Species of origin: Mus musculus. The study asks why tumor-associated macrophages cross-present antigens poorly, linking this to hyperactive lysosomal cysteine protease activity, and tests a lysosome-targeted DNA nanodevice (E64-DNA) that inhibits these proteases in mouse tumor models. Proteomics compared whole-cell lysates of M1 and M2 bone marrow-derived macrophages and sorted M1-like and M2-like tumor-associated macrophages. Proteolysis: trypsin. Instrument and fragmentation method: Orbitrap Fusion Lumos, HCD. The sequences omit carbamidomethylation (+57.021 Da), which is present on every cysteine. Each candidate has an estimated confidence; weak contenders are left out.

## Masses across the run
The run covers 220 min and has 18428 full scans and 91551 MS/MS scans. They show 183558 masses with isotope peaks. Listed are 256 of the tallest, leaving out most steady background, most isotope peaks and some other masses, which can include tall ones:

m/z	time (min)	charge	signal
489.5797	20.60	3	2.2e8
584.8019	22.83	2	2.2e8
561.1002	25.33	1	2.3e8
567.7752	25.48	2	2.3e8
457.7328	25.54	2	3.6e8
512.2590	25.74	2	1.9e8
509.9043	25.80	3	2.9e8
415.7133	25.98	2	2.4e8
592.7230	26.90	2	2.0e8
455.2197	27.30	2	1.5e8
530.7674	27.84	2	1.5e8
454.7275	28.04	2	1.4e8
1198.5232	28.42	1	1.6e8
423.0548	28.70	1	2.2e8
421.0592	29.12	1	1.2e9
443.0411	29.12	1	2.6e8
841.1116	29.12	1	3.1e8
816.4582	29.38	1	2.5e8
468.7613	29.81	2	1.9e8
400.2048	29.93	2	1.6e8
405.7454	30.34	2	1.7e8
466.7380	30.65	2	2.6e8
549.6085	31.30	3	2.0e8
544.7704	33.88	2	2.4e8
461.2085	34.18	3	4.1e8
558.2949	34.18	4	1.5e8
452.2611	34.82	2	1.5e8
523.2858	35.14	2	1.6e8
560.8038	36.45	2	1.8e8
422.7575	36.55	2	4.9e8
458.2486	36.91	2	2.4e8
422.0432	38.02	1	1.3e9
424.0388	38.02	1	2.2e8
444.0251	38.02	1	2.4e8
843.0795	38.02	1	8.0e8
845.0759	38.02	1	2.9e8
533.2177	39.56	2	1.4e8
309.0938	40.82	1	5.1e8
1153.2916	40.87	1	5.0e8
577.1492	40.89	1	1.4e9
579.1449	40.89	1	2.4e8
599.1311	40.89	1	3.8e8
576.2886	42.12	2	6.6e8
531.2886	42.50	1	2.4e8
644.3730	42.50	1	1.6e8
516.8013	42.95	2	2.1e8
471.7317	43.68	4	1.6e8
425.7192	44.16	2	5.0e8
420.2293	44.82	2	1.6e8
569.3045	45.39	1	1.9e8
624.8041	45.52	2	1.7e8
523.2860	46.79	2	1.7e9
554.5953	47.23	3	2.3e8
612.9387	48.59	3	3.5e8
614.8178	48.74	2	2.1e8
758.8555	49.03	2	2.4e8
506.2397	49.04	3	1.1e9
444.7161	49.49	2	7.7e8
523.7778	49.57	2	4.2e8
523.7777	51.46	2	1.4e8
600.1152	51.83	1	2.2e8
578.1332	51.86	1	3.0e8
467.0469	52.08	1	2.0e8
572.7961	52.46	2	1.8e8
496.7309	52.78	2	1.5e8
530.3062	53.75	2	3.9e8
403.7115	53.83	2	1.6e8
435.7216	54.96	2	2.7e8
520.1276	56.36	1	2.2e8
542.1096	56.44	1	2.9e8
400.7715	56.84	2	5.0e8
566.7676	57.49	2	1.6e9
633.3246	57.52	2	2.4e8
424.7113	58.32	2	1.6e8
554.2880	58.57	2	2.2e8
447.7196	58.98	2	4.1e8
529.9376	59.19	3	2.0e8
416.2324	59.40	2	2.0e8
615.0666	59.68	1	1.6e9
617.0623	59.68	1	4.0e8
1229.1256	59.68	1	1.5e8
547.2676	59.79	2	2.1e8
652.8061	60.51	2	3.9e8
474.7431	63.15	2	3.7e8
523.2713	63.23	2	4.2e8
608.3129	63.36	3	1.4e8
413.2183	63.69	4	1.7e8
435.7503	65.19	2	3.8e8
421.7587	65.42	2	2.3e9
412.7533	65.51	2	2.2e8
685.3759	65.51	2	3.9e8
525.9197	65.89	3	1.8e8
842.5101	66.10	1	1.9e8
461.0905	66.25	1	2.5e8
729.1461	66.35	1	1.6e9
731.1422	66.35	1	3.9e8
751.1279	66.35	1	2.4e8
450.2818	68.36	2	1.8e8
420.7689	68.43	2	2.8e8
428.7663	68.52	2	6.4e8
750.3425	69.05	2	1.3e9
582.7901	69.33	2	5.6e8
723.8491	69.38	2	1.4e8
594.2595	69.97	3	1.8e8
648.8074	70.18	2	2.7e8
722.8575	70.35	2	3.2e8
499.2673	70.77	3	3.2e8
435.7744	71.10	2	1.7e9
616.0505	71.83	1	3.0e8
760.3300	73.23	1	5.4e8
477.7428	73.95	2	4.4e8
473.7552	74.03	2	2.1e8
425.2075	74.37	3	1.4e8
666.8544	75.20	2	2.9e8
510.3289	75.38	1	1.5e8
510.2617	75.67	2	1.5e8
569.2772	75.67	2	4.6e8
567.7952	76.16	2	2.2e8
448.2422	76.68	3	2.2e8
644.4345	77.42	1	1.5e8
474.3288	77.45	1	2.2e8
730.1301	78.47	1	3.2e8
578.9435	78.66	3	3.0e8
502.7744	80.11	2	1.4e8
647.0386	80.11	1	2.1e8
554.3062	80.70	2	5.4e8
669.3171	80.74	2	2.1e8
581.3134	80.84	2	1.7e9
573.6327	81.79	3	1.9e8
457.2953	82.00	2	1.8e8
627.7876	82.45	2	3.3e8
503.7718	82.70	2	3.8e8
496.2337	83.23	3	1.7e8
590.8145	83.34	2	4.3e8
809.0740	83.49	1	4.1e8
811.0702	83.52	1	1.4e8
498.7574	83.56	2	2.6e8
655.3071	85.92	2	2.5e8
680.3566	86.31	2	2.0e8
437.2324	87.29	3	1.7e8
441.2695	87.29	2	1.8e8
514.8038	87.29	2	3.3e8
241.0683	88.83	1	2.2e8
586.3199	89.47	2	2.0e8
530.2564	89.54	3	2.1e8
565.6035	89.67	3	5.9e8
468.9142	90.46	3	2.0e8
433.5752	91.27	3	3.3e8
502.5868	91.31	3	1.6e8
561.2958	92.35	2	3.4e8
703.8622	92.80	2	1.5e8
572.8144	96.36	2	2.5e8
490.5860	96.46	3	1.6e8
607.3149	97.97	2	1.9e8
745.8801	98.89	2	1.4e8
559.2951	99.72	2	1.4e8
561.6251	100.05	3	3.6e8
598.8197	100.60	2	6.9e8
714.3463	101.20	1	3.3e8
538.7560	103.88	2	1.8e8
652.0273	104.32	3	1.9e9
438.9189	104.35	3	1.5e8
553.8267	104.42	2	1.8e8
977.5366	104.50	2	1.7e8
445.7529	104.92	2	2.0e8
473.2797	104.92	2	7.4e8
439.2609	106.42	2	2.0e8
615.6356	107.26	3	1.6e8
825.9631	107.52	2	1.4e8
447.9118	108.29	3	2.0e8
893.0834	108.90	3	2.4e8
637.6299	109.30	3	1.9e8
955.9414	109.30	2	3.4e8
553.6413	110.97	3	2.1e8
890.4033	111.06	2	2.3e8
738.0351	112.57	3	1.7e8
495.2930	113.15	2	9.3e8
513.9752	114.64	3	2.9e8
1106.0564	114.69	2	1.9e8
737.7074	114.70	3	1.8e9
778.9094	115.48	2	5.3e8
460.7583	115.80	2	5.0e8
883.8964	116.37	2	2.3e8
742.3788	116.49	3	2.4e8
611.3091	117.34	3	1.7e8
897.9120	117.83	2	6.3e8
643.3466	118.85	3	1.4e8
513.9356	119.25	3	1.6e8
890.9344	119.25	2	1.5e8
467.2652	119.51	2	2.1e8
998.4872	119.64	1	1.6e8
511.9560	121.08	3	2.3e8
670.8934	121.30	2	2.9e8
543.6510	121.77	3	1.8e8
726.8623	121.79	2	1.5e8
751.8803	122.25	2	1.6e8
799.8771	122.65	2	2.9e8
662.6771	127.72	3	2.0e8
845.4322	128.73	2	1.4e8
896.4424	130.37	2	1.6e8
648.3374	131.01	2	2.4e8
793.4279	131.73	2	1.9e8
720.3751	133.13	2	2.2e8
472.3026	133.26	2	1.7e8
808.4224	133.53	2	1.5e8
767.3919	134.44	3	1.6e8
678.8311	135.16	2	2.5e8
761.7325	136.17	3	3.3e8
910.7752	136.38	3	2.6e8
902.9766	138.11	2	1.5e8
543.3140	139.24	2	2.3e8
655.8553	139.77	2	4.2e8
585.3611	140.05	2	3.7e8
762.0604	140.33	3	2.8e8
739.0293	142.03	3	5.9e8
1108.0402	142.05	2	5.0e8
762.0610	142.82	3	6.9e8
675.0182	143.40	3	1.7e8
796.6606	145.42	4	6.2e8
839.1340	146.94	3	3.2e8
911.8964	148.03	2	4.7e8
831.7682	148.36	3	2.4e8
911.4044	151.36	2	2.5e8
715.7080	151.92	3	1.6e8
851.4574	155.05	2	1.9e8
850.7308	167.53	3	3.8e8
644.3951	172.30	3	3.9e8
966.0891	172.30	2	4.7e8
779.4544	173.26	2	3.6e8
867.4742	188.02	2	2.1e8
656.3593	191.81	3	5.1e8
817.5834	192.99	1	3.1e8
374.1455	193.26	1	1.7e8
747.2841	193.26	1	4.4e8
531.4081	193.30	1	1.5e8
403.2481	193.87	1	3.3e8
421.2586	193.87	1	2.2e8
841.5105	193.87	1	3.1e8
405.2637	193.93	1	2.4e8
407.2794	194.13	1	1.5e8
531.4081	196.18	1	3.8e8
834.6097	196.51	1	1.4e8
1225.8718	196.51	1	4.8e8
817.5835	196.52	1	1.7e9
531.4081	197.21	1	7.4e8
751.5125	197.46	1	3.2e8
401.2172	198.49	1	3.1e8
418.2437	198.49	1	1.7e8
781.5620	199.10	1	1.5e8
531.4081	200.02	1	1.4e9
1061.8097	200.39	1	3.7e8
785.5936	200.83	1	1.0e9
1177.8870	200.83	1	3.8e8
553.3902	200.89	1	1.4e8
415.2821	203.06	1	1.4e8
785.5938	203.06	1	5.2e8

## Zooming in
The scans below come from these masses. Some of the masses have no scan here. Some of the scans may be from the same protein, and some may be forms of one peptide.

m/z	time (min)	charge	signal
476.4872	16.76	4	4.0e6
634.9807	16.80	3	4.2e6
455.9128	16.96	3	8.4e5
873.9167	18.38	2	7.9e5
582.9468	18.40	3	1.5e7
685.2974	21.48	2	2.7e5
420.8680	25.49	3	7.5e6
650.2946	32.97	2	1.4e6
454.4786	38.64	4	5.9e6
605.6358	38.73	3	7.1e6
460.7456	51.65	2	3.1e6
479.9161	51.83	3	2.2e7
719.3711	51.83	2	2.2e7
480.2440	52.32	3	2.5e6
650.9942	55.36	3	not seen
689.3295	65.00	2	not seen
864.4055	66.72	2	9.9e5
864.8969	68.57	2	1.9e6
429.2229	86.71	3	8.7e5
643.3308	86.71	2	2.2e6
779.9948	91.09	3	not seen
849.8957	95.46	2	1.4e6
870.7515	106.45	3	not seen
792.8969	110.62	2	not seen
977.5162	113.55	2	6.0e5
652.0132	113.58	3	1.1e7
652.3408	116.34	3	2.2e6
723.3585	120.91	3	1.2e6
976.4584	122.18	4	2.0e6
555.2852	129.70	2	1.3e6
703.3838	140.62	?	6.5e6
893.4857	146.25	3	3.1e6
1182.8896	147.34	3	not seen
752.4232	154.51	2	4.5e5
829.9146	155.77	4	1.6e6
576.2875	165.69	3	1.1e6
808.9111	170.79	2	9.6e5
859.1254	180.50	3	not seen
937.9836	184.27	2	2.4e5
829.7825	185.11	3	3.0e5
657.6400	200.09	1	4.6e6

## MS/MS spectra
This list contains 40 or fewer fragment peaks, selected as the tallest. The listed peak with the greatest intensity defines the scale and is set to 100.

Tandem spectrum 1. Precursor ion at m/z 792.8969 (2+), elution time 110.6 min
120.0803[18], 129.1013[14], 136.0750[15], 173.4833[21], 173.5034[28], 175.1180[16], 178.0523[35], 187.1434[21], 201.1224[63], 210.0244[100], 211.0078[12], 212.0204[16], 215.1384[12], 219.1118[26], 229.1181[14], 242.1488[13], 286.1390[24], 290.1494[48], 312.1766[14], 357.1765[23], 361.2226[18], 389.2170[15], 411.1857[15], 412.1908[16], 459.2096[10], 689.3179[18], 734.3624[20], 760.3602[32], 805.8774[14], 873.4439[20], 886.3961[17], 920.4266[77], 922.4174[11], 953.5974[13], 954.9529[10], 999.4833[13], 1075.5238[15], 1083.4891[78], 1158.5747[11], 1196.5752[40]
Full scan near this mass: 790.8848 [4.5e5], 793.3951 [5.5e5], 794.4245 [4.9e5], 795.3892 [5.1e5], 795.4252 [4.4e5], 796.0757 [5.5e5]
ID: FAAVLYGESGCALAR
Certainty: 99%
Other contenders: n/a
Source protein: Docking protein 2 (Dok2, O70469)
Assignments:
1083.4891 y10
920.4266 y9
290.1494 b3
1196.5752 y11
219.1118 b2
734.3624 y7
361.2226 a4
120.0803 F immonium
175.1180 y1
389.2170 b4
136.0750 Y immonium
242.1488 int AAV

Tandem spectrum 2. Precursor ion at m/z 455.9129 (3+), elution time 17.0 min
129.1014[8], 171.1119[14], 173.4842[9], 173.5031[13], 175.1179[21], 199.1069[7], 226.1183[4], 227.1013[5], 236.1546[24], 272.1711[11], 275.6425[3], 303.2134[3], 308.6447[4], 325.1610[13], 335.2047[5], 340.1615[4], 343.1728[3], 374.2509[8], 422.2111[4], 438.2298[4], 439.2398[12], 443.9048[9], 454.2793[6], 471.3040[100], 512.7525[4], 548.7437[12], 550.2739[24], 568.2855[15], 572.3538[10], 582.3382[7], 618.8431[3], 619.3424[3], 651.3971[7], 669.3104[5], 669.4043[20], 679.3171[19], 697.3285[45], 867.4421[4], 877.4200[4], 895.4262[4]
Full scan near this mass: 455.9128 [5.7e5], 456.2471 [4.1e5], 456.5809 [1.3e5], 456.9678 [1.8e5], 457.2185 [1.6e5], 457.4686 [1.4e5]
ID: EGRPQEPTPAKR
Certainty: 99%
Other contenders: n/a
Source protein: Serine/arginine repetitive matrix protein 2 (Srrm2, Q8BTI8)
Assignments:
471.3040 y4
697.3285 b6
550.2739 b5-H2O
236.1546 y4^2
175.1179 y1
669.4043 y6
679.3171 b6-H2O
568.2855 b5
171.1119 int PT-CO
325.1610 b3-H2O
439.2398 int GRPQ
572.3538 y5
374.2509 y3
199.1069 int PT
651.3971 y6-H2O
454.2793 y4-NH3
227.1013 int EP
335.2047 y6^2
895.4262 b8
340.1615 b6-H2O^2
226.1183 int PQ
877.4200 b8-H2O
422.2111 b4-H2O
619.3424 y11^2 M+1
343.1728 b3
303.2134 y2
275.6425 b5-H2O^2
618.8431 y11^2

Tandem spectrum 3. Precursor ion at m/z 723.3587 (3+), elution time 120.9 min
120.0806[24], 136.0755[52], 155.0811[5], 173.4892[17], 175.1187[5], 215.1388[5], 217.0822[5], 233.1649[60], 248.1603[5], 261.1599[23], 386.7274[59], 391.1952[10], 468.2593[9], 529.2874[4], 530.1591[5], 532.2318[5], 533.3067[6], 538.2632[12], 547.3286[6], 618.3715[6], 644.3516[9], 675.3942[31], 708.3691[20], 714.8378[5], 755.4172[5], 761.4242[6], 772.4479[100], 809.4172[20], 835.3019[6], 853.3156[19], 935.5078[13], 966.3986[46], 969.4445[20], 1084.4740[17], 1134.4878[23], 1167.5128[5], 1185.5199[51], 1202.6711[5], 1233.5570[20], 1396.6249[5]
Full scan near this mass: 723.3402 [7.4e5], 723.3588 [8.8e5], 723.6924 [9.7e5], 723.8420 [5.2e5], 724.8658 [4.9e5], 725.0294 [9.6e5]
ID: CQ[Ammonia-loss]EEVSHIPAVYPGAFRPK
Certainty: 70%
Other contenders: n/a
Source protein: H-2 class II histocompatibility antigen gamma chain (Cd74, P04441), if the peptide is right
Assignments:
772.4479 y7
386.7274 y7^2
136.0755 Y immonium
966.3986 b8
675.3942 y6
120.0806 F immonium
1134.4878 b10
1233.5570 b11
853.3156 b7
935.5078 y8
468.2593 y8^2
761.4242 y14-H2O^2
835.3019 b7-H2O
618.3715 y5
530.1591 b4
755.4172 y7-NH3
155.0811 int PG
1202.6711 y11
1396.6249 b12
532.2318 b9^2
529.2874 int PGAFR

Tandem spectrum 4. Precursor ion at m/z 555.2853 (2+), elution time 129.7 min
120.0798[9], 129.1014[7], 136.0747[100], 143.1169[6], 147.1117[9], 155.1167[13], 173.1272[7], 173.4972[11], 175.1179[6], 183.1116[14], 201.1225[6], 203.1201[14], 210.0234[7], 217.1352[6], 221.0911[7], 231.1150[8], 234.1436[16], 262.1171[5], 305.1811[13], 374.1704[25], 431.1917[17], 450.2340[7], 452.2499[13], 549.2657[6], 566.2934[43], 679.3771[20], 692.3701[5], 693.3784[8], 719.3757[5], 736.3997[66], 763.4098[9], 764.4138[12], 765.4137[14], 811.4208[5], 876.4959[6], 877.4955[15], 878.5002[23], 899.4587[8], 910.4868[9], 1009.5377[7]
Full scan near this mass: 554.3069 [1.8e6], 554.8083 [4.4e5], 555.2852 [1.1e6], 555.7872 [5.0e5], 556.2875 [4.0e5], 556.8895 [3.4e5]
ID: [Gln->pyro-Glu]-QVYGLNFASK
Certainty: 99%
Other contenders: n/a
Source protein: Ena/VASP-like protein (Evl, P70429)
Assignments:
136.0747 Y immonium
736.3997 y7
566.2934 y5
374.1704 b3
679.3771 y6
431.1917 b4
234.1436 y2
183.1116 a2
452.2499 y4
305.1811 y3
120.0798 F immonium
147.1117 y1
899.4587 y8
221.0911 int YG
129.1014 y1-H2O
450.2340 y8^2
549.2657 y5-NH3
262.1171 int NF
719.3757 y7-NH3

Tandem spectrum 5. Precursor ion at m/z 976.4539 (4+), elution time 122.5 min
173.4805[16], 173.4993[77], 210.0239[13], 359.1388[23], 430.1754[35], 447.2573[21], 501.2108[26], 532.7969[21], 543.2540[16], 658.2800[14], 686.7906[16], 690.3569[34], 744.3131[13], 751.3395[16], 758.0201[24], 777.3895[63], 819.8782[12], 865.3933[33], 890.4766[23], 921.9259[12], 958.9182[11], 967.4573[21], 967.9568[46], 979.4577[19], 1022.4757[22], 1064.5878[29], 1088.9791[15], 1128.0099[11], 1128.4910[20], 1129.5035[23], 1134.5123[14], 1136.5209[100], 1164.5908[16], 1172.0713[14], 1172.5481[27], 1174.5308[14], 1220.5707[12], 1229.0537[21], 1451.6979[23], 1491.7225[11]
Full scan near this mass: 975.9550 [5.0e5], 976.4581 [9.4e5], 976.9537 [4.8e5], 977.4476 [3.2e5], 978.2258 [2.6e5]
ID: LSATEPSDEDTVSLNAPMSNIVEEDQTIKEDACHR picked at isotope +1
Certainty: 60%
Other contenders: n/a
Source protein: Leucine-rich repeat and calponin homology domain-containing protein 1 (Lrch1, P62046), if the peptide is right
Assignments:
1136.5209 y19^2
430.1754 int PMSN
865.3933 y14^2
758.0201 y19^3
1129.5035 b11-H2O M+1
1022.4757 y17^2
1229.0537 y21^2
1128.4910 b11-H2O
543.2540 y4
751.3395 y12^2
658.2800 y5
1220.5707 y21-NH3^2
921.9259 y15^2
1128.0099 y19-NH3^2

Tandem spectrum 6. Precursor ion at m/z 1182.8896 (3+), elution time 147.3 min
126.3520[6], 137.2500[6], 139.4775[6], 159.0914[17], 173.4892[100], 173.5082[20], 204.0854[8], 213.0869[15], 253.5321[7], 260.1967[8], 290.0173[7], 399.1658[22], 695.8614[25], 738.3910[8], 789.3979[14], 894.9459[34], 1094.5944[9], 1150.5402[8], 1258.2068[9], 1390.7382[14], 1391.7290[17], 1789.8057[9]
ID: EQATADGGPSSLQQDSSVPDWPQATEYDNVILK
Certainty: 60%
Other contenders: n/a
Source protein: Docking protein 2 (Dok2, O70469), if the peptide is right
Assignments:
894.9459 y15^2
695.8614 y12^2
399.1658 int PDW
159.0914 W immonium
1390.7382 y12
1094.5944 y9
260.1967 y2

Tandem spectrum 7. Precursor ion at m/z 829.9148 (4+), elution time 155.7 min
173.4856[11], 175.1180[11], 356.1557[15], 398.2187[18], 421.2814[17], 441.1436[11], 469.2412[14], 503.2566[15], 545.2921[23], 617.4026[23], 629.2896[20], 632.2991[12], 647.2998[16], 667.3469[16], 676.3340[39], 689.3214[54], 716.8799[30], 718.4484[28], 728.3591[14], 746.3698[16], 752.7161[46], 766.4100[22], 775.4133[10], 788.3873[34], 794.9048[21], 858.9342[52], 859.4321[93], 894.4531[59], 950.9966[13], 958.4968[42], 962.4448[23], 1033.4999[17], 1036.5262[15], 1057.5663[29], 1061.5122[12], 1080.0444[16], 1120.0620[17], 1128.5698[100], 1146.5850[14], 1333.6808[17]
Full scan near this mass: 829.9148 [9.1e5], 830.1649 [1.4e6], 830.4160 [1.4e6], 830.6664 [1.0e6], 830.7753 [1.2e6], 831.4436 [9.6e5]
ID: SGASTATAVTDVPSGNLAGAGEAGKLEEVMQELR
Certainty: 90%
Other contenders: n/a
Source protein: Coronin-1B (Coro1b, Q9WUM3)
Assignments:
1128.5698 y22^2
894.4531 y17^2
858.9342 y16^2
752.7161 y22^3
962.4448 b11
794.9048 y14^2
629.2896 b8-H2O
1033.4999 y8
1120.0620 y22-NH3^2
1080.0444 y21^2
746.3698 b9
647.2998 b8
356.1557 int PSGN
1036.5262 y20^2
728.3591 b9-H2O
1146.5850 y9
469.2412 int PSGNL
950.9966 y18^2
1061.5122 b12
175.1180 y1
775.4133 y6
Probably co-isolated: LPPLPVTPGM[Oxidation]EGAGVVVAVGEGVGDR/3 at m/z 830.44, with b4 421.2814, y5 503.2566, b6 617.4026, y6 632.2991, y7 689.3214, b7 718.4484, y8 788.3873, y9 859.4321, y10 958.4968, y11 1057.5663, b14 1333.6808

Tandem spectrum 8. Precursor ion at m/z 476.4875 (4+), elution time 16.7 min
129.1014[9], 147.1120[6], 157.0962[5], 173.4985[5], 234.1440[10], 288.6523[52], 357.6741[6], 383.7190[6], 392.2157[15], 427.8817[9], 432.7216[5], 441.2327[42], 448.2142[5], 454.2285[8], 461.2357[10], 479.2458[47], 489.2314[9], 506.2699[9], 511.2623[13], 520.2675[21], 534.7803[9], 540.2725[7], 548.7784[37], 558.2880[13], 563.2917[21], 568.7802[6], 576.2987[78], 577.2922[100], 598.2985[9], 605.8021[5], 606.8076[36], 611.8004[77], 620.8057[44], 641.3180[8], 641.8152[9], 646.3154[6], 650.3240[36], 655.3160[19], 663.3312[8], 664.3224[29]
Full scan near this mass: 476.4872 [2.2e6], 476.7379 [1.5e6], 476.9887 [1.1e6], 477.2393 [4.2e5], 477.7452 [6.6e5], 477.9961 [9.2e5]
ID: RVQRPEDASGGSSPSGTSK
Certainty: 99%
Other contenders: n/a
Source protein: Ena/VASP-like protein (Evl, P70429)
Assignments:
577.2922 b11^2
576.2987 y6
611.8004 b12-H2O^2
288.6523 y6^2
479.2458 y5
620.8057 b12^2
441.2327 b7^2
548.7784 b10^2
664.3224 b13^2
520.2675 b9^2
655.3160 b13-H2O^2
392.2157 y4
558.2880 y6-H2O
511.2623 b9-H2O^2
234.1440 y2
461.2357 y5-H2O
129.1014 y1-H2O
663.3312 y7
568.7802 b11-NH3^2
147.1120 y1
383.7190 b6^2
432.7216 b7-NH3^2

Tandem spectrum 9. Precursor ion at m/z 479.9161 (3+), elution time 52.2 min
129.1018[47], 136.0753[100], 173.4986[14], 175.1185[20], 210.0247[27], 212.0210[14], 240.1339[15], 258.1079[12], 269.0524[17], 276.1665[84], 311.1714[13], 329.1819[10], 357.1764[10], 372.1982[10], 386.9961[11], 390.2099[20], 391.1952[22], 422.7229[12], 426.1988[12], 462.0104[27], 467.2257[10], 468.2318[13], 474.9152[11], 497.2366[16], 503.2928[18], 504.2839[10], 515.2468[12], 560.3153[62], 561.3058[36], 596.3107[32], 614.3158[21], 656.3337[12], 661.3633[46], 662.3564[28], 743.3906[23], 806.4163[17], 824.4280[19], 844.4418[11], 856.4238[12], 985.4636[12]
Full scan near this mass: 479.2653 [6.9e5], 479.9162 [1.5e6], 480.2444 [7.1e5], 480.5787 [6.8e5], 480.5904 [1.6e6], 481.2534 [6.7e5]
ID: EKADAVYTGLNTR
Certainty: 99%
Other contenders: n/a
Source protein: High affinity immunoglobulin epsilon receptor subunit gamma (Fcer1g, P20491)
Assignments:
136.0753 Y immonium
276.1665 y2
560.3153 y5
661.3633 y6
614.3158 b6
390.2099 y3
175.1185 y1
824.4280 y7
503.2928 y4
806.4163 y7-H2O
497.2366 b5-H2O
240.1339 b2-H2O
468.2318 b9^2
311.1714 b3-H2O
426.1988 b4-H2O
515.2468 b5
258.1079 int ADA
372.1982 y3-H2O
329.1819 b3
357.1764 int ADAV

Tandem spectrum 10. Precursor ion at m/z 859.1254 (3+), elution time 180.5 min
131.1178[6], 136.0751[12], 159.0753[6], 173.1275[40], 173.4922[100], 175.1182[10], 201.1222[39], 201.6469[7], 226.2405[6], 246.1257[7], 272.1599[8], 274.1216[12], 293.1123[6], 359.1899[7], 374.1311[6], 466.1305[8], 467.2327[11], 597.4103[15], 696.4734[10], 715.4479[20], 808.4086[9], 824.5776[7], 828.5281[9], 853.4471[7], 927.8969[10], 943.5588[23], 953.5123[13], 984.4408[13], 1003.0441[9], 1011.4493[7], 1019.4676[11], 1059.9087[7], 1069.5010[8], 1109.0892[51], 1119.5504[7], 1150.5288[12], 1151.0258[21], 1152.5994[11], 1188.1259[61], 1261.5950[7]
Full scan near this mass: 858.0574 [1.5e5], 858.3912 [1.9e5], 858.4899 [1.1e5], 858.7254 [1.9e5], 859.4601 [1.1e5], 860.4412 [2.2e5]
ID: TVASPDVTVEAAVEQIDIGGVTLLR with a sodium ion in place of a proton (+21.982 Da); the site is not settled
Certainty: 40%
Other contenders: n/a
Source protein: Bifunctional purine biosynthesis protein ATIC (Atic, Q9CWJ9), if the peptide is right
Assignments:
1188.1259 y23^2
1109.0892 y21^2
173.1275 a2
201.1222 b2
943.5588 y9
715.4479 y7
953.5123 y18^2
1152.5994 y22^2
175.1182 y1
828.5281 y8
1003.0441 y19^2
272.1599 b3
853.4471 y16^2
359.1899 b4
159.0753 int AS

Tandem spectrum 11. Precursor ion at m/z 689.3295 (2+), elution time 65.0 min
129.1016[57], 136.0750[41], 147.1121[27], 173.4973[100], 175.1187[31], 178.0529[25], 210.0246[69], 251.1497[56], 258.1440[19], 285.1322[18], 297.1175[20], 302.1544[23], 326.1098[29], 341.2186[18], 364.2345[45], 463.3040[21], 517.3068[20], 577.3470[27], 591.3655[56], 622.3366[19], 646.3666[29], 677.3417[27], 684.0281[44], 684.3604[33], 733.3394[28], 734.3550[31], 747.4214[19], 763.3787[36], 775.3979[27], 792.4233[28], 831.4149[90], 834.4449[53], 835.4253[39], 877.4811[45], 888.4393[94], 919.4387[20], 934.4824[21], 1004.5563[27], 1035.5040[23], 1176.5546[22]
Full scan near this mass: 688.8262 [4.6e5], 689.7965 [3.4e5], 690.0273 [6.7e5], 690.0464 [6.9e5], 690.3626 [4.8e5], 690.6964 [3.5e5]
ID: none found

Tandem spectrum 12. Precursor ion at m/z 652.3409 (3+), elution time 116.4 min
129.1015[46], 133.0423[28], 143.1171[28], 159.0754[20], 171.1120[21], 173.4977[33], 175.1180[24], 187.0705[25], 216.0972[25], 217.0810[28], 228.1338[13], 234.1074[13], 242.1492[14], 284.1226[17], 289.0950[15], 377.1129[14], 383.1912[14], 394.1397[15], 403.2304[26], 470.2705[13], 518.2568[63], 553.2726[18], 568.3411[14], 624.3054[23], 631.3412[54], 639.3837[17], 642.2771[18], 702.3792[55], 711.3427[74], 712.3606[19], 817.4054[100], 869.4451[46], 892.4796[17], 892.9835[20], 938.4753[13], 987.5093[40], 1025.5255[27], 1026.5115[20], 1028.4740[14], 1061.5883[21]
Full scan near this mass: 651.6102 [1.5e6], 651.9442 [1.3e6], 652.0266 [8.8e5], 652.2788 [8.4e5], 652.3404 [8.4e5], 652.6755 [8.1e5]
ID: VKPAGSVN[Deamidated]DVGLDALDLDR
Certainty: 95%
Other contenders: n/a
Source protein: Ena/VASP-like protein (Evl, P70429)
Assignments:
817.4054 y7
518.2568 y4
702.3792 y6
631.3412 y5
869.4451 b9
987.5093 y9
143.1171 int GL-CO
1025.5255 b11
403.2304 y3
187.0705 int DA
216.0972 int AGS
175.1180 y1
171.1120 int GL
159.0754 int DA-CO
639.3837 b7

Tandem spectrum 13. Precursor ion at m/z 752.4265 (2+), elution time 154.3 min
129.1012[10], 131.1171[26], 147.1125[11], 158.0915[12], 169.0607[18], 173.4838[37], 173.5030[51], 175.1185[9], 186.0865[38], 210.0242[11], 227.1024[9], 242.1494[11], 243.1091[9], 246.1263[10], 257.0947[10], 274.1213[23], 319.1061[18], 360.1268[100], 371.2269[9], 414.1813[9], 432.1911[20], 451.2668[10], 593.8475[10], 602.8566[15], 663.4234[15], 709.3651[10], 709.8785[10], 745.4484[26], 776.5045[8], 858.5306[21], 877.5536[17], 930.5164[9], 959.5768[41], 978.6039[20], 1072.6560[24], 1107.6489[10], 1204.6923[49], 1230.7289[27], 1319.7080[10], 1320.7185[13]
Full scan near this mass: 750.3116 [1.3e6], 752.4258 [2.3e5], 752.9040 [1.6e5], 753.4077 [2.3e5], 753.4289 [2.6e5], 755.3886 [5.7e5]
ID: LCSALTLSGLVEIK
Certainty: 90%
Other contenders: n/a
Source protein: Anamorsin (Ciapin1, Q8WTY4)
Assignments:
959.5768 y9
1230.7289 y12
745.4484 y7
1072.6560 y10
274.1213 b2
858.5306 y8
432.1911 b4
319.1061 int CSA
147.1125 y1
246.1263 a2
129.1012 y1-H2O
371.2269 y3-H2O
414.1813 b4-H2O
Probably co-isolated: NADPETTLLVYLR/2 at m/z 752.90, with y1 175.1185, b2 186.0865, y3 451.2668, y6 776.5045, y7 877.5536, y8 978.6039, y10 1204.6923

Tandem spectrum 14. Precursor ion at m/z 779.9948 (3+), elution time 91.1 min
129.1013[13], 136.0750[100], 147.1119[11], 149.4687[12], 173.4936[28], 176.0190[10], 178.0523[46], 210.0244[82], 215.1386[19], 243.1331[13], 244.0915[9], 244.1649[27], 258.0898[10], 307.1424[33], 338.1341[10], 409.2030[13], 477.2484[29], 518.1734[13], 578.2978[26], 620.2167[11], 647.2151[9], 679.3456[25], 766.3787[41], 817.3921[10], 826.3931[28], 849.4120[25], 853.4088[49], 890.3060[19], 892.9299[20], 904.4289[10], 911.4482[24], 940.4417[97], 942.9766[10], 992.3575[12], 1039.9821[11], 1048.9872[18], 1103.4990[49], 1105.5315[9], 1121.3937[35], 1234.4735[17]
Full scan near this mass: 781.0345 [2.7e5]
ID: SGSPCMEENELYSSSTTGLCK picked at isotope +1
Certainty: 99%
Other contenders: n/a
Source protein: Docking protein 2 (Dok2, O70469)
Assignments:
136.0750 Y immonium
940.4417 y9
1103.4990 y10
853.4088 y8
766.3787 y7
1121.3937 b10
307.1424 y2
477.2484 y4
578.2978 y5
679.3456 y6
215.1386 int EL-CO
1234.4735 b11
518.1734 int PCME
243.1331 int EL
129.1013 y1-H2O
147.1119 y1
620.2167 b6
338.1341 int YSS
258.0898 int PC
244.0915 int EN
647.2151 int PCMEE

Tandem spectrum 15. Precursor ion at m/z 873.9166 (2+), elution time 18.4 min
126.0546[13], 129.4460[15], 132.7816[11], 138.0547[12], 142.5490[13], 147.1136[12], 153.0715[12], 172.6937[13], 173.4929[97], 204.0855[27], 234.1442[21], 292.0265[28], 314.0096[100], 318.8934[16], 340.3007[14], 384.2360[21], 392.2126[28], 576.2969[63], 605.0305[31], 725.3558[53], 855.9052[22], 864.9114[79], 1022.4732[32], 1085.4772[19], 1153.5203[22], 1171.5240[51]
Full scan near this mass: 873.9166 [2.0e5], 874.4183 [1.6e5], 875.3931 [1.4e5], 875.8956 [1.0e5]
Relative to scan 8, the neutral mass is about 156.10 Da lighter. The peaks in common include scan 8's y1, y2, y4 and y6.
ID: VQRPEDASGGSSPSGTSK
Certainty: 90%
Other contenders: n/a
Source protein: Ena/VASP-like protein (Evl, P70429)
Assignments:
864.9114 p-H2O^2
576.2969 y6
725.3558 b6
1171.5240 b12
1022.4732 y12
392.2126 y4
1153.5203 b12-H2O
234.1442 y2
384.2360 b3
147.1136 y1

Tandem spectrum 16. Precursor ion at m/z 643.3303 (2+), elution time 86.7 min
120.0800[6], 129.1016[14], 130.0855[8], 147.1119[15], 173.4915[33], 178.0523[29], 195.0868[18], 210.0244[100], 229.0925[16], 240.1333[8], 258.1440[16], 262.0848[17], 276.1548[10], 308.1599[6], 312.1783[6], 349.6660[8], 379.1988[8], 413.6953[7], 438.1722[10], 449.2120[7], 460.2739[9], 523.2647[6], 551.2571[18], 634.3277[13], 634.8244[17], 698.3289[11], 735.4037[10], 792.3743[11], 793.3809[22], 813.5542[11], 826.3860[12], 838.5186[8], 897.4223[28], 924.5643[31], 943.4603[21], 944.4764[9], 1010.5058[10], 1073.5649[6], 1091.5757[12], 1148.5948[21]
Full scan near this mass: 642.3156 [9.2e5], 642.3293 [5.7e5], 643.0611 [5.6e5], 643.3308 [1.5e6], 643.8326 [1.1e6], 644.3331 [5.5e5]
ID: HGNEIFQALEK
Certainty: 99%
Other contenders: n/a
Source protein: Docking protein 2 (Dok2, O70469)
Assignments:
897.4223 b8
1148.5948 y10
195.0868 b2
551.2571 b5
634.8244 p-H2O^2 M+1
258.1440 y2-H2O
147.1119 y1
129.1016 y1-H2O
634.3277 p-H2O^2
1091.5757 y9
826.3860 b7
698.3289 b6
735.4037 y6
438.1722 b4
1010.5058 b9
276.1548 y2
460.2739 y4
130.0855 y1-NH3
349.6660 b6^2
449.2120 b8^2
413.6953 b7^2
1073.5649 y9-H2O
523.2647 a5
120.0800 F immonium

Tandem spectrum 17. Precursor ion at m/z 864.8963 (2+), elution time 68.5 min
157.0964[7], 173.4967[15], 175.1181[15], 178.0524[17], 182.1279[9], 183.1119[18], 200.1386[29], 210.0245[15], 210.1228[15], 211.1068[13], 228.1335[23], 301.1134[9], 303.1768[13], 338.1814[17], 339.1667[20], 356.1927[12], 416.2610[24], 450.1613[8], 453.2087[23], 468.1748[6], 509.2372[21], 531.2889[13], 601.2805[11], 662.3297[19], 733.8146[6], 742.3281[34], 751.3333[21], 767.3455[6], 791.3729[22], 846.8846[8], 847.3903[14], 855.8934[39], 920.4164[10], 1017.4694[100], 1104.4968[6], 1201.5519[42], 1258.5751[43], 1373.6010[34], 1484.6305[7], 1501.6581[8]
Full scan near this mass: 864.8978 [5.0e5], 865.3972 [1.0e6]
ID: QVQN[Deamidated]GPSPEEMDIQR
Certainty: 99%
Other contenders: n/a
Source protein: Ena/VASP-like protein (Evl, P70429)
Assignments:
1017.4694 y8
1258.5751 y11
1201.5519 y10
855.8934 p-H2O^2
742.3281 y13-H2O^2
1373.6010 y12
200.1386 a2
416.2610 y3
453.2087 b4-H2O
228.1335 b2
791.3729 y6
751.3333 y13^2
509.2372 y8^2
339.1667 b3-NH3
662.3297 y5
338.1814 b3-H2O
210.1228 b2-H2O
175.1181 y1
303.1768 y2
531.2889 y4
211.1068 b2-NH3
356.1927 b3
601.2805 y10^2
920.4164 y7
301.1134 int QN[Deamidated]G
1501.6581 y13
1484.6305 y13-NH3
1104.4968 y9

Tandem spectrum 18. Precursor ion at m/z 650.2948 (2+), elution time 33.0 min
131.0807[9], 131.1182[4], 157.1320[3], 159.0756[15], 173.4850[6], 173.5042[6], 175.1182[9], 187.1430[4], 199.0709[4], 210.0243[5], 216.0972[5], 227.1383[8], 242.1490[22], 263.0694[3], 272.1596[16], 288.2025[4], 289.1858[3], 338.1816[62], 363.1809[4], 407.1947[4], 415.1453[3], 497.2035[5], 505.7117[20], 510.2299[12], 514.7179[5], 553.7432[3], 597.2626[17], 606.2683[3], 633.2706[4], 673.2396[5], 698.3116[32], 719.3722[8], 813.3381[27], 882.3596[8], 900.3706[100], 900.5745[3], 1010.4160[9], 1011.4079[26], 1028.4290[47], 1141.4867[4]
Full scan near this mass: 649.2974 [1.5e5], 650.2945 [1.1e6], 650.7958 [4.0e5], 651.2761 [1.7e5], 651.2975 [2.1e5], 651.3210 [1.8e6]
ID: SAIQSDTSGDYR
Certainty: 99%
Other contenders: n/a
Source protein: Annexin A3 (Anxa3, O35639)
Assignments:
900.3706 y8
338.1816 y2
1028.4290 y9
698.3116 y6
813.3381 y7
1011.4079 y9-NH3
242.1490 int IQ
505.7117 y9-H2O^2
597.2626 y5
272.1596 b3
159.0756 b2
510.2299 y4
175.1182 y1
1010.4160 y9-H2O
131.0807 a2
882.3596 y8-H2O
216.0972 int QS
514.7179 y9^2

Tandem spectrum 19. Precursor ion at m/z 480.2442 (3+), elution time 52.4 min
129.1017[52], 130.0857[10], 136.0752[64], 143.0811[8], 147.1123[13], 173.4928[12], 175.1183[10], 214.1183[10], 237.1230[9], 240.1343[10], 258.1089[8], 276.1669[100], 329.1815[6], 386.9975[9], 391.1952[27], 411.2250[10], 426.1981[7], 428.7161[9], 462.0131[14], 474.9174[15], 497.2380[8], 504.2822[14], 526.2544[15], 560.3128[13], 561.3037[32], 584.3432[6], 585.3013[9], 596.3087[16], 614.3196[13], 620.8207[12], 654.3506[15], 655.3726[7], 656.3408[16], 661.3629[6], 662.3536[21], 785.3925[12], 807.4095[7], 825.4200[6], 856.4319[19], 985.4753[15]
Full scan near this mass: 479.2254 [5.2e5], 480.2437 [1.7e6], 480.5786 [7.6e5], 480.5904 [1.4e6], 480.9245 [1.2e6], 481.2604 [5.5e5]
Against scan 9, the neutral mass is about 0.98 Da heavier. The peaks in common include that scan's b3, b6, y1 and y2. Shifted by that mass: that scan's y3 to 391.1952, y4 to 504.2822, y5 to 561.3037, y6 to 662.3536, y7 to 825.4200.
ID: EKADAVYTGLN[Deamidated]TR
Certainty: 99%
Other contenders: n/a
Source protein: High affinity immunoglobulin epsilon receptor subunit gamma (Fcer1g, P20491)
Assignments:
276.1669 y2
136.0752 Y immonium
561.3037 y5
391.1952 y3
662.3536 y6
596.3087 b6-H2O
504.2822 y4
614.3196 b6
175.1183 y1
240.1343 b2-H2O
497.2380 b5-H2O
258.1089 int ADA
807.4095 y7-H2O
426.1981 b4-H2O
825.4200 y7
329.1815 b3

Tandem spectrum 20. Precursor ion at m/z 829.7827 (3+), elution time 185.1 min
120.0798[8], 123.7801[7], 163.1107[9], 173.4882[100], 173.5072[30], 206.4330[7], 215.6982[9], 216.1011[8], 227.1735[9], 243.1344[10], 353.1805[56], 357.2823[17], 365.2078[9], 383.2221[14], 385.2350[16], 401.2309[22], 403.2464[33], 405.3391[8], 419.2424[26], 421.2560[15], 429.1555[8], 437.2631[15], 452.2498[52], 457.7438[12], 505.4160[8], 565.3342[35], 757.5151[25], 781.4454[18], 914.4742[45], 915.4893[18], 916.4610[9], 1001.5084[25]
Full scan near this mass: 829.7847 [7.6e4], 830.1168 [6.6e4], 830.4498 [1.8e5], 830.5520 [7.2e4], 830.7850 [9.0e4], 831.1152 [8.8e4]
ID: [Gln->pyro-Glu]-QLQVLLLENNPLQSPPAQICTK
Certainty: 60%
Other contenders: n/a
Source protein: Leucine-rich repeat and calponin homology domain-containing protein 1 (Lrch1, P62046), if the peptide is right
Assignments:
353.1805 b3
452.2498 b4
914.4742 y8
565.3342 b5
1001.5084 y9
457.7438 y8^2

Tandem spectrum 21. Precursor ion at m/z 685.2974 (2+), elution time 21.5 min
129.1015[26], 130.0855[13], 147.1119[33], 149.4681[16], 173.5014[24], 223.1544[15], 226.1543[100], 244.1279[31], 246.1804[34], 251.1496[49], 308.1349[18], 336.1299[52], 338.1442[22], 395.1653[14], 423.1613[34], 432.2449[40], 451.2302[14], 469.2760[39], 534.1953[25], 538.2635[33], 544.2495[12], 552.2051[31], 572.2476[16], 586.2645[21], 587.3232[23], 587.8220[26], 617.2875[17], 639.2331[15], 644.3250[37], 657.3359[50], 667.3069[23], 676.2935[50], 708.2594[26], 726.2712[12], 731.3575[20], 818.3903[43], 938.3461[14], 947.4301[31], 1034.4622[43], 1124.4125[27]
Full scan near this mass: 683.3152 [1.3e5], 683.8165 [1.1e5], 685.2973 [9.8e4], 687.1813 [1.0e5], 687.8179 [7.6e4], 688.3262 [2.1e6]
ID: [Gln->pyro-Glu]-QSHSESSPDGEVK
Certainty: 99%
Other contenders: n/a
Source protein: Serine/arginine repetitive matrix protein 2 (Srrm2, Q8BTI8)
Assignments:
336.1299 b3
676.2935 p-H2O^2
818.3903 y8
1034.4622 y10
432.2449 y4
644.3250 y6
423.1613 b4
246.1804 y2
147.1119 y1
552.2051 b5
947.4301 y9
1124.4125 b11
129.1015 y1-H2O
708.2594 b7-H2O
534.1953 b5-H2O
586.2645 y11^2
731.3575 y7
308.1349 a3
639.2331 b6
938.3461 b9
395.1653 a4
130.0855 y1-NH3
726.2712 b7

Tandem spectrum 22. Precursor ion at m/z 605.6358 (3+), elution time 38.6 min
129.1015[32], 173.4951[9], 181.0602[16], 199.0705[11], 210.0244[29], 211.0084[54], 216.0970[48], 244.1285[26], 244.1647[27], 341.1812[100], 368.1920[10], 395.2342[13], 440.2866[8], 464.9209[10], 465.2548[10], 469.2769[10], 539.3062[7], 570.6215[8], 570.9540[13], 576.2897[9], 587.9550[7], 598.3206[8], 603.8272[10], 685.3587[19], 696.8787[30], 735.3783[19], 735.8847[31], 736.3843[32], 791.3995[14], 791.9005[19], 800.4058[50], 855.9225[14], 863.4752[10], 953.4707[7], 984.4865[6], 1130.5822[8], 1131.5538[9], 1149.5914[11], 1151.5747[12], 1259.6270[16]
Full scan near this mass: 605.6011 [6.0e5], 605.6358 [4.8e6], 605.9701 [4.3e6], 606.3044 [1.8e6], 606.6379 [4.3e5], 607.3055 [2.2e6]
ID: SQETYETLKHEKPPQ
Certainty: 99%
Other contenders: n/a
Source protein: High affinity immunoglobulin epsilon receptor subunit gamma (Fcer1g, P20491)
Assignments:
341.1812 y3
800.4058 y13^2
216.0970 b2
736.3843 y12^2 M+1
735.8847 y12^2
244.1285 y2
791.9005 y13-NH3^2
685.3587 y11^2
735.3783 y6
791.3995 y13-H2O^2
855.9225 y14-NH3^2
199.0705 b2-NH3
469.2769 y4
368.1920 y6^2
863.4752 y7
603.8272 y10^2
598.3206 y5
539.3062 y9^2

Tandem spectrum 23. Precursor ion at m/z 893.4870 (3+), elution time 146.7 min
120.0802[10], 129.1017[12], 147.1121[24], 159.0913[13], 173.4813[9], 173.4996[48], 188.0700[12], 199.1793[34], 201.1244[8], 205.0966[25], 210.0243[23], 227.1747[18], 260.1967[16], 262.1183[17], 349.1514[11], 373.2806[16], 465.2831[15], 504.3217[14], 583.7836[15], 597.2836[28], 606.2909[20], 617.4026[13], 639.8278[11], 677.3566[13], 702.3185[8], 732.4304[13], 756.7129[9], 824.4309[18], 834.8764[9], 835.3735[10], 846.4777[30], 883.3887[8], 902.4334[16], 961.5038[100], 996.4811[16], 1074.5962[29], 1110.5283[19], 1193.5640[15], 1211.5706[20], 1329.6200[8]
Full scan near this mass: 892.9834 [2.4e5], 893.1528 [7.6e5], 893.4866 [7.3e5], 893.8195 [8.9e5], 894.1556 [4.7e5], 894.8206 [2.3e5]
ID: unassigned

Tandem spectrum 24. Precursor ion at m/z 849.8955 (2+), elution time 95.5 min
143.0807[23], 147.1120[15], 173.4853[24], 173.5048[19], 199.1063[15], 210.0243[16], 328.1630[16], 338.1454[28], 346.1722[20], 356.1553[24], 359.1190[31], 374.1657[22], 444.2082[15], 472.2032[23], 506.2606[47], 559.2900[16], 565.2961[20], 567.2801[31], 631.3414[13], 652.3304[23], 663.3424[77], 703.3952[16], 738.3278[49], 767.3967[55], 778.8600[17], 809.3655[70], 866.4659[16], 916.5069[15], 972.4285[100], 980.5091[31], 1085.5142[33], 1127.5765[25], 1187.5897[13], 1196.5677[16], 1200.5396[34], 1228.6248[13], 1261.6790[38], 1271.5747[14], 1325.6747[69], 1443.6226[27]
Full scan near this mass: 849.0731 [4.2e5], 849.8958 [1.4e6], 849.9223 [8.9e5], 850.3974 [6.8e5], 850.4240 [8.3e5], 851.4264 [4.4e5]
ID: AALN[Deamidated]GADIYAGCCTLK
Certainty: 98%
Other contenders: n/a
Source protein: Heterogeneous nuclear ribonucleoprotein L-like (Hnrnpll, Q921F4)
Assignments:
972.4285 y8
809.3655 y7
738.3278 y6
1200.5396 y10
1085.5142 y9
359.1190 int N[Deamidated]GAD
1443.6226 y13
143.0807 b2
778.8600 y14^2
147.1120 y1
1271.5747 y11

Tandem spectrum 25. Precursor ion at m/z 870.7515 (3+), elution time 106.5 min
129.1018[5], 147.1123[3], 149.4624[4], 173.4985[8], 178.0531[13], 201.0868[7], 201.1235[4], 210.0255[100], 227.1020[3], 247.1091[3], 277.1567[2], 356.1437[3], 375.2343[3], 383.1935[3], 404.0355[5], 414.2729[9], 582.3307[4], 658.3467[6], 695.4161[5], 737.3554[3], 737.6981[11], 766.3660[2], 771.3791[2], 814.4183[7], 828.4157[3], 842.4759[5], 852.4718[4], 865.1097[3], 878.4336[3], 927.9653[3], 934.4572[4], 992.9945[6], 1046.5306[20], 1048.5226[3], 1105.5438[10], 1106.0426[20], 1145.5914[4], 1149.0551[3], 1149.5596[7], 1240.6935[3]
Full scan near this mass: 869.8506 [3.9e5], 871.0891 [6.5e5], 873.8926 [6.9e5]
ID: EALSPEEVQSVQEHLGYHSDSLR
Certainty: 90%
Other contenders: n/a
Source protein: Anamorsin (Ciapin1, Q8WTY4)
Assignments:
1106.0426 y19^2 M+1
1105.5438 y19^2
814.4183 y14^2
1149.5596 y20^2 M+1
201.0868 b2
934.4572 y8
375.2343 y3
878.4336 y15^2
927.9653 y16^2
1149.0551 y20^2
383.1935 b4-H2O
766.3660 y20^3

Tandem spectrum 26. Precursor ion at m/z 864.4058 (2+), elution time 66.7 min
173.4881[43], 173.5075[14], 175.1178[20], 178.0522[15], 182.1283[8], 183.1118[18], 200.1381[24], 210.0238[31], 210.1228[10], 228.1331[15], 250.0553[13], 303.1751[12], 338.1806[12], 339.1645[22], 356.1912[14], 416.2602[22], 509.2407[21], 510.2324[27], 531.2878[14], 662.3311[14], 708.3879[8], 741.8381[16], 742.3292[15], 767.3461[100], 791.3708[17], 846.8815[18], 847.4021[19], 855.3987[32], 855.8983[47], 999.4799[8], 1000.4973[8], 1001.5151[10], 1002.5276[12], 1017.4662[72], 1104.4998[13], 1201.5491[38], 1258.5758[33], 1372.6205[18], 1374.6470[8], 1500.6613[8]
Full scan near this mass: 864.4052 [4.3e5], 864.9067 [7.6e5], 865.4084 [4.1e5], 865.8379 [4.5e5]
Against scan 17, the neutral mass is about 0.98 Da lighter. Recurring here: scan 17's y4, y5, y6, y8, y8^2, y9, y10 and y11. Moved by the same mass: that scan's y12 to 1372.6205, y13 to 1500.6613.
ID: QVQNGPSPEEMDIQR
Certainty: 99%
Other contenders: n/a
Source protein: Ena/VASP-like protein (Evl, P70429)
Assignments:
1017.4662 y8
855.8983 p-NH3^2
1201.5491 y10
1258.5758 y11
855.3987 p-H2O^2
510.2324 b5-NH3
200.1381 a2
416.2602 y3
339.1645 b3-NH3
509.2407 y8^2
175.1178 y1
1372.6205 y12
791.3708 y6
741.8381 y13-H2O^2
228.1331 b2
742.3292 y13-NH3^2
356.1912 b3
662.3311 y5
531.2878 y4
1104.4998 y9
303.1751 y2
338.1806 b3-H2O
210.1228 b2-H2O
1500.6613 y13

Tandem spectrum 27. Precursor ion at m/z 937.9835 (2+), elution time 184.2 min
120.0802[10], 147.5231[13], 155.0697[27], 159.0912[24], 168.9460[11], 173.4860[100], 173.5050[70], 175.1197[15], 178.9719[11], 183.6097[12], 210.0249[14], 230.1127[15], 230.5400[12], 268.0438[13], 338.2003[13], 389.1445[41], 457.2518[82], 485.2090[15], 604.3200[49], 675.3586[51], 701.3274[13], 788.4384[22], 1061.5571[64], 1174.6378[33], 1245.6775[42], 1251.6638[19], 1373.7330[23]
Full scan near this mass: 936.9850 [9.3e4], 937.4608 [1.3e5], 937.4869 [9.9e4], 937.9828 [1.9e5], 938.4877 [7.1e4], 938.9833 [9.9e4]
ID: SDWIQAICLLAFPGQR
Certainty: 99%
Other contenders: n/a
Source protein: Docking protein 2 (Dok2, O70469)
Assignments:
457.2518 y4
1061.5571 y9
675.3586 y6
604.3200 y5
1245.6775 y11
389.1445 b3
1174.6378 y10
159.0912 W immonium
1373.7330 y12
788.4384 y7
175.1197 y1
701.3274 b6
120.0802 F immonium

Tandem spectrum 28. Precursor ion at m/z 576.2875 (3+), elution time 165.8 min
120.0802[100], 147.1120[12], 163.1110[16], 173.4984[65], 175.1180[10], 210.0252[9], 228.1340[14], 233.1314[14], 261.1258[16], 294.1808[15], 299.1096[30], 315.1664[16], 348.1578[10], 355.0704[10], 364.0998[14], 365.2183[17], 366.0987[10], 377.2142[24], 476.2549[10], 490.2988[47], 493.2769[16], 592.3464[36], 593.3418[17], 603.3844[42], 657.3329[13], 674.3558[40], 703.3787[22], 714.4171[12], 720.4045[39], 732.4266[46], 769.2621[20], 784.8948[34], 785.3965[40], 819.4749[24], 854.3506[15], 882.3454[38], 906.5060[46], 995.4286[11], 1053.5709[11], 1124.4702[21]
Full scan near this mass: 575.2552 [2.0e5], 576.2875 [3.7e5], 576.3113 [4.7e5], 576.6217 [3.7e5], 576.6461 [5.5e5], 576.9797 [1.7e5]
ID: GTGTDEDALIEILTTR with a sodium ion in place of a proton (+21.982 Da) (unlocalised)
Certainty: 90%
Other contenders: n/a
Source protein: Annexin A3 (Anxa3, O35639)
Assignments:
490.2988 y4
732.4266 y6
603.3844 y5
785.3965 y14^2 M+1
882.3454 b9
784.8948 y14^2
377.2142 y3
1124.4702 b11
769.2621 b8
854.3506 a9
714.4171 y6-H2O
995.4286 b10
175.1180 y1

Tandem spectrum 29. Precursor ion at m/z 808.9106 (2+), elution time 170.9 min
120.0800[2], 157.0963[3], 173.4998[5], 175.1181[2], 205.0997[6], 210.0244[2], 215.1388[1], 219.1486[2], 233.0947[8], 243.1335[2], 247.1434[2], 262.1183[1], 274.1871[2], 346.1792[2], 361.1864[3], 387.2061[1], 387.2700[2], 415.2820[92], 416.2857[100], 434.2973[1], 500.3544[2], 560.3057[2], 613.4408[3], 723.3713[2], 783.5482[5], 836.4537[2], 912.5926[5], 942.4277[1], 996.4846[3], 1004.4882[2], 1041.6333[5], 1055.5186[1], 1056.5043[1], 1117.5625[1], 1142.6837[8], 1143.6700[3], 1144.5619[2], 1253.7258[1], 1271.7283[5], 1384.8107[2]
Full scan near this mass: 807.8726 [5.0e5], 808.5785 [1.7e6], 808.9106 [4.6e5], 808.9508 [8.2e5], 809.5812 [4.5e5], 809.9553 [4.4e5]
ID: VFNLFCLYGNIEK
Certainty: 90%
Other contenders: n/a
Source protein: Heterogeneous nuclear ribonucleoprotein L-like (Hnrnpll, Q921F4)
Assignments:
996.4846 y8
361.1864 b3
120.0800 F immonium
219.1486 a2
247.1434 b2
836.4537 y7
560.3057 y5
723.3713 y6
Probably co-isolated: TMLETEEGILLLVR/2 at m/z 808.95, with y1 175.1181, b2 233.0947, y2 274.1871, b3 346.1792, y3 387.2700, y4 500.3544, y5 613.4408, y7 783.5482, y8 912.5926, y9 1041.6333, y10 1142.6837, y11 1271.7283, y12 1384.8107

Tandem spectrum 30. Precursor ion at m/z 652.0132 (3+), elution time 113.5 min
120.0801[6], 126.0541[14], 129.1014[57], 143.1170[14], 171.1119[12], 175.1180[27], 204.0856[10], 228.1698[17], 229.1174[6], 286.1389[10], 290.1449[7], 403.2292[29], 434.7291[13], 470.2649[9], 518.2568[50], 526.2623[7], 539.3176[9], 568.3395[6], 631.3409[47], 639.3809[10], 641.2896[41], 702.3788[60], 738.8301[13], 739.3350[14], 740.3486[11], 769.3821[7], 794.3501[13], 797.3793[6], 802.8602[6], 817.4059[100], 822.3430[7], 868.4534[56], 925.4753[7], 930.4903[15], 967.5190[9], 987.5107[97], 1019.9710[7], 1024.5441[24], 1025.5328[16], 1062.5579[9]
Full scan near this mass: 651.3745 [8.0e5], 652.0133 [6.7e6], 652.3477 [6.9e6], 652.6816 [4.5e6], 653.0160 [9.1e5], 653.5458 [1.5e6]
Compared with scan 12, the neutral mass is about 0.98 Da lighter. Recurring here: scan 12's b7, y1, y3, y4, y5, y6, y7 and y9. Shifted by that mass: scan 12's b9 to 868.4534, b11 to 1024.5441.
ID: VKPAGSVNDVGLDALDLDR
Certainty: 99%
Other contenders: n/a
Source protein: Ena/VASP-like protein (Evl, P70429)
Assignments:
817.4059 y7
987.5107 y9
702.3788 y6
868.4534 b9
518.2568 y4
631.3409 y5
403.2292 y3
175.1180 y1
1024.5441 b11
228.1698 b2
930.4903 y8
143.1170 int GL-CO
434.7291 b9^2
171.1119 int GL
286.1389 int GLD
639.3809 b7
967.5190 b10
526.2623 int PAGSVN
290.1449 y2
229.1174 int LD

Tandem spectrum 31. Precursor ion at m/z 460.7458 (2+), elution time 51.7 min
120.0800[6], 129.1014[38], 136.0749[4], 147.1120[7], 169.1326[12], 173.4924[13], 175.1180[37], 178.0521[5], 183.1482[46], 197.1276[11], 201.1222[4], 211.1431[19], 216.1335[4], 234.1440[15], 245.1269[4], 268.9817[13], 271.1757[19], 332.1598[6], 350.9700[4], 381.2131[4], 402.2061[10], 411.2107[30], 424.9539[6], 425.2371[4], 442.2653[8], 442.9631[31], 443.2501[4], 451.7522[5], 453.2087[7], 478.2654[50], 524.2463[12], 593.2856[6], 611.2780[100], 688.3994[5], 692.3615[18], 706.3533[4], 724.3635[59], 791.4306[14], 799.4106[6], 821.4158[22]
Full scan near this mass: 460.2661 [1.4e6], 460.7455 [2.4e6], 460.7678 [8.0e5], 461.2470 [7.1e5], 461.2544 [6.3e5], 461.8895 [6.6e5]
ID: VPLSAYDR
Certainty: 99%
Other contenders: n/a
Source protein: Serine/arginine repetitive matrix protein 2 (Srrm2, Q8BTI8)
Assignments:
611.2780 y5
724.3635 y6
183.1482 int PL-CO
175.1180 y1
411.2107 y7^2
821.4158 y7
211.1431 int PL
524.2463 y4
169.1326 a2
197.1276 b2
402.2061 y7-H2O^2
453.2087 y3
201.1222 int LS
136.0749 Y immonium
706.3533 y6-H2O
Probably co-isolated: KVVDPFSK/2 at m/z 460.27, with y1 147.1120, y2 234.1440, y3 381.2131, b4 442.2653, y4 478.2654, y6 692.3615, y7 791.4306

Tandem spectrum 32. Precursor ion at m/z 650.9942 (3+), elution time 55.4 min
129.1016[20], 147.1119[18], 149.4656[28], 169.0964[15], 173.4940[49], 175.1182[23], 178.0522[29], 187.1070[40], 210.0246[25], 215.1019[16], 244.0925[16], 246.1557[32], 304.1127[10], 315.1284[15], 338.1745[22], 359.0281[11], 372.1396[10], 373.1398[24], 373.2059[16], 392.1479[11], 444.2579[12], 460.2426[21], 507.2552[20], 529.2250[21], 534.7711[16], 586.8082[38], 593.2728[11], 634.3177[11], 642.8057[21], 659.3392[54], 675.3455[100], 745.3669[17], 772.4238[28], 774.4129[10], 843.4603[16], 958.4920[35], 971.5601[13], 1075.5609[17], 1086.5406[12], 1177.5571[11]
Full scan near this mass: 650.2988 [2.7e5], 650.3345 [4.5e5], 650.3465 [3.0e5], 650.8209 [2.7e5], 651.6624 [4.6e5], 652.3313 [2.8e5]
ID: GEQVSLHGGSPQVPATGSSR
Certainty: 90%
Other contenders: n/a
Source protein: MLX-interacting protein (Mlxip, Q2VPU4)
Assignments:
675.3455 y7
175.1182 y1
338.1745 y7^2
507.2552 y5
534.7711 y11-H2O^2
315.1284 b3
1086.5406 y11
1177.5571 b12
774.4129 y8

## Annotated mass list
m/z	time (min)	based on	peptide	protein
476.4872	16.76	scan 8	RVQRPEDASGGSSPSGTSK	Evl
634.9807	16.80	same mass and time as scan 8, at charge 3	RVQRPEDASGGSSPSGTSK	Evl
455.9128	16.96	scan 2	EGRPQEPTPAKR	Srrm2
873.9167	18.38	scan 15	VQRPEDASGGSSPSGTSK	Evl
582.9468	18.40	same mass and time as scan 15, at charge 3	VQRPEDASGGSSPSGTSK	Evl
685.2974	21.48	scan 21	[Gln->pyro-Glu]-QSHSESSPDGEVK	Srrm2
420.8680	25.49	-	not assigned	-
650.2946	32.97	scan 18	SAIQSDTSGDYR	Anxa3
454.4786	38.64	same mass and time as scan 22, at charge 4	SQETYETLKHEKPPQ	Fcer1g
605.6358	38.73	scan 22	SQETYETLKHEKPPQ	Fcer1g
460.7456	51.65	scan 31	VPLSAYDR	Srrm2
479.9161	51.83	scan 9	EKADAVYTGLNTR	Fcer1g
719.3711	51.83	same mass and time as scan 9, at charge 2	EKADAVYTGLNTR	Fcer1g
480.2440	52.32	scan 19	EKADAVYTGLN[Deamidated]TR	Fcer1g
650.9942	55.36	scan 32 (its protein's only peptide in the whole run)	GEQVSLHGGSPQVPATGSSR	Mlxip (rests on one peptide)
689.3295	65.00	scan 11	not assigned	-
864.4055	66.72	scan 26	QVQNGPSPEEMDIQR	Evl
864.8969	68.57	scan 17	QVQN[Deamidated]GPSPEEMDIQR	Evl
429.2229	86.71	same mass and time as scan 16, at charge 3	HGNEIFQALEK	Dok2
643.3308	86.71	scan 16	HGNEIFQALEK	Dok2
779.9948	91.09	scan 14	SGSPCMEENELYSSSTTGLCK picked at isotope +1	Dok2
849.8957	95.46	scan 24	AALN[Deamidated]GADIYAGCCTLK	Hnrnpll
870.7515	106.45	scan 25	EALSPEEVQSVQEHLGYHSDSLR	Ciapin1
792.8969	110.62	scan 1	FAAVLYGESGCALAR	Dok2
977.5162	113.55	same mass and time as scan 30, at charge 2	VKPAGSVNDVGLDALDLDR	Evl
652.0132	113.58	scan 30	VKPAGSVNDVGLDALDLDR	Evl
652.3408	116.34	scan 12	VKPAGSVN[Deamidated]DVGLDALDLDR	Evl
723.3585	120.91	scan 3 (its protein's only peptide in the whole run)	CQ[Ammonia-loss]EEVSHIPAVYPGAFRPK (uncertain)	Cd74, if the peptide is right (rests on one peptide)
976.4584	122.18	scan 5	LSATEPSDEDTVSLNAPMSNIVEEDQTIKEDACHR picked at isotope +1 (uncertain)	Lrch1, if the peptide is right
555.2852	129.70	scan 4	[Gln->pyro-Glu]-QVYGLNFASK	Evl
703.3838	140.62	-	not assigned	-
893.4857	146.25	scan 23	not assigned	-
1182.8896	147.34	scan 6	EQATADGGPSSLQQDSSVPDWPQATEYDNVILK (uncertain)	Dok2, if the peptide is right
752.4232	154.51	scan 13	LCSALTLSGLVEIK	Ciapin1
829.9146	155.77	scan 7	SGASTATAVTDVPSGNLAGAGEAGKLEEVMQELR	Coro1b
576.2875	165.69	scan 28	GTGTDEDALIEILTTR and a sodium ion in place of a proton (+21.982 Da), position not fixed by the fragments	Anxa3
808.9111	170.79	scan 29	VFNLFCLYGNIEK	Hnrnpll
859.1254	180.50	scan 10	TVASPDVTVEAAVEQIDIGGVTLLR + a sodium ion in place of a proton (+21.982 Da) (site open) (only a guess)	Atic, if the peptide is right
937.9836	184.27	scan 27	SDWIQAICLLAFPGQR	Dok2
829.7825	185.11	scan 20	[Gln->pyro-Glu]-QLQVLLLENNPLQSPPAQICTK (uncertain)	Lrch1, if the peptide is right
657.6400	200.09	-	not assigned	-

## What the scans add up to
- Scans 1, 14, 16 and 27: 4 peptides of Docking protein 2 (Dok2, O70469). These scans cover residues 29-43, 106-121, 131-151 and 232-242 of its 412 residues. Scan 6 may belong here too.
- Scans 2, 21 and 31: 3 peptides of Serine/arginine repetitive matrix protein 2 (Srrm2, Q8BTI8). These scans cover residues 845-857, 2338-2345 and 2546-2557 of its 2703 residues.
- Scans 4, 8, 12, 15, 17, 26 and 30: 5 peptides of Ena/VASP-like protein (Evl, P70429). These scans cover residues 86-95, 124-138, 232-250 and 362-380 of its 414 residues.
- Scans 9, 19 and 22: 2 peptides of High affinity immunoglobulin epsilon receptor subunit gamma (Fcer1g, P20491). These scans cover residues 59-86 of its 86 residues.
- Scans 13 and 25: 2 peptides of Anamorsin (Ciapin1, Q8WTY4). These scans cover residues 115-128 and 133-155 of its 309 residues.
- Scans 18 and 28: 2 peptides of Annexin A3 (Anxa3, O35639). These scans cover residues 105-120 and 301-312 of its 323 residues.
- Scans 24 and 29: 2 peptides of Heterogeneous nuclear ribonucleoprotein L-like (Hnrnpll, Q921F4). These scans cover residues 272-287 and 401-413 of its 591 residues.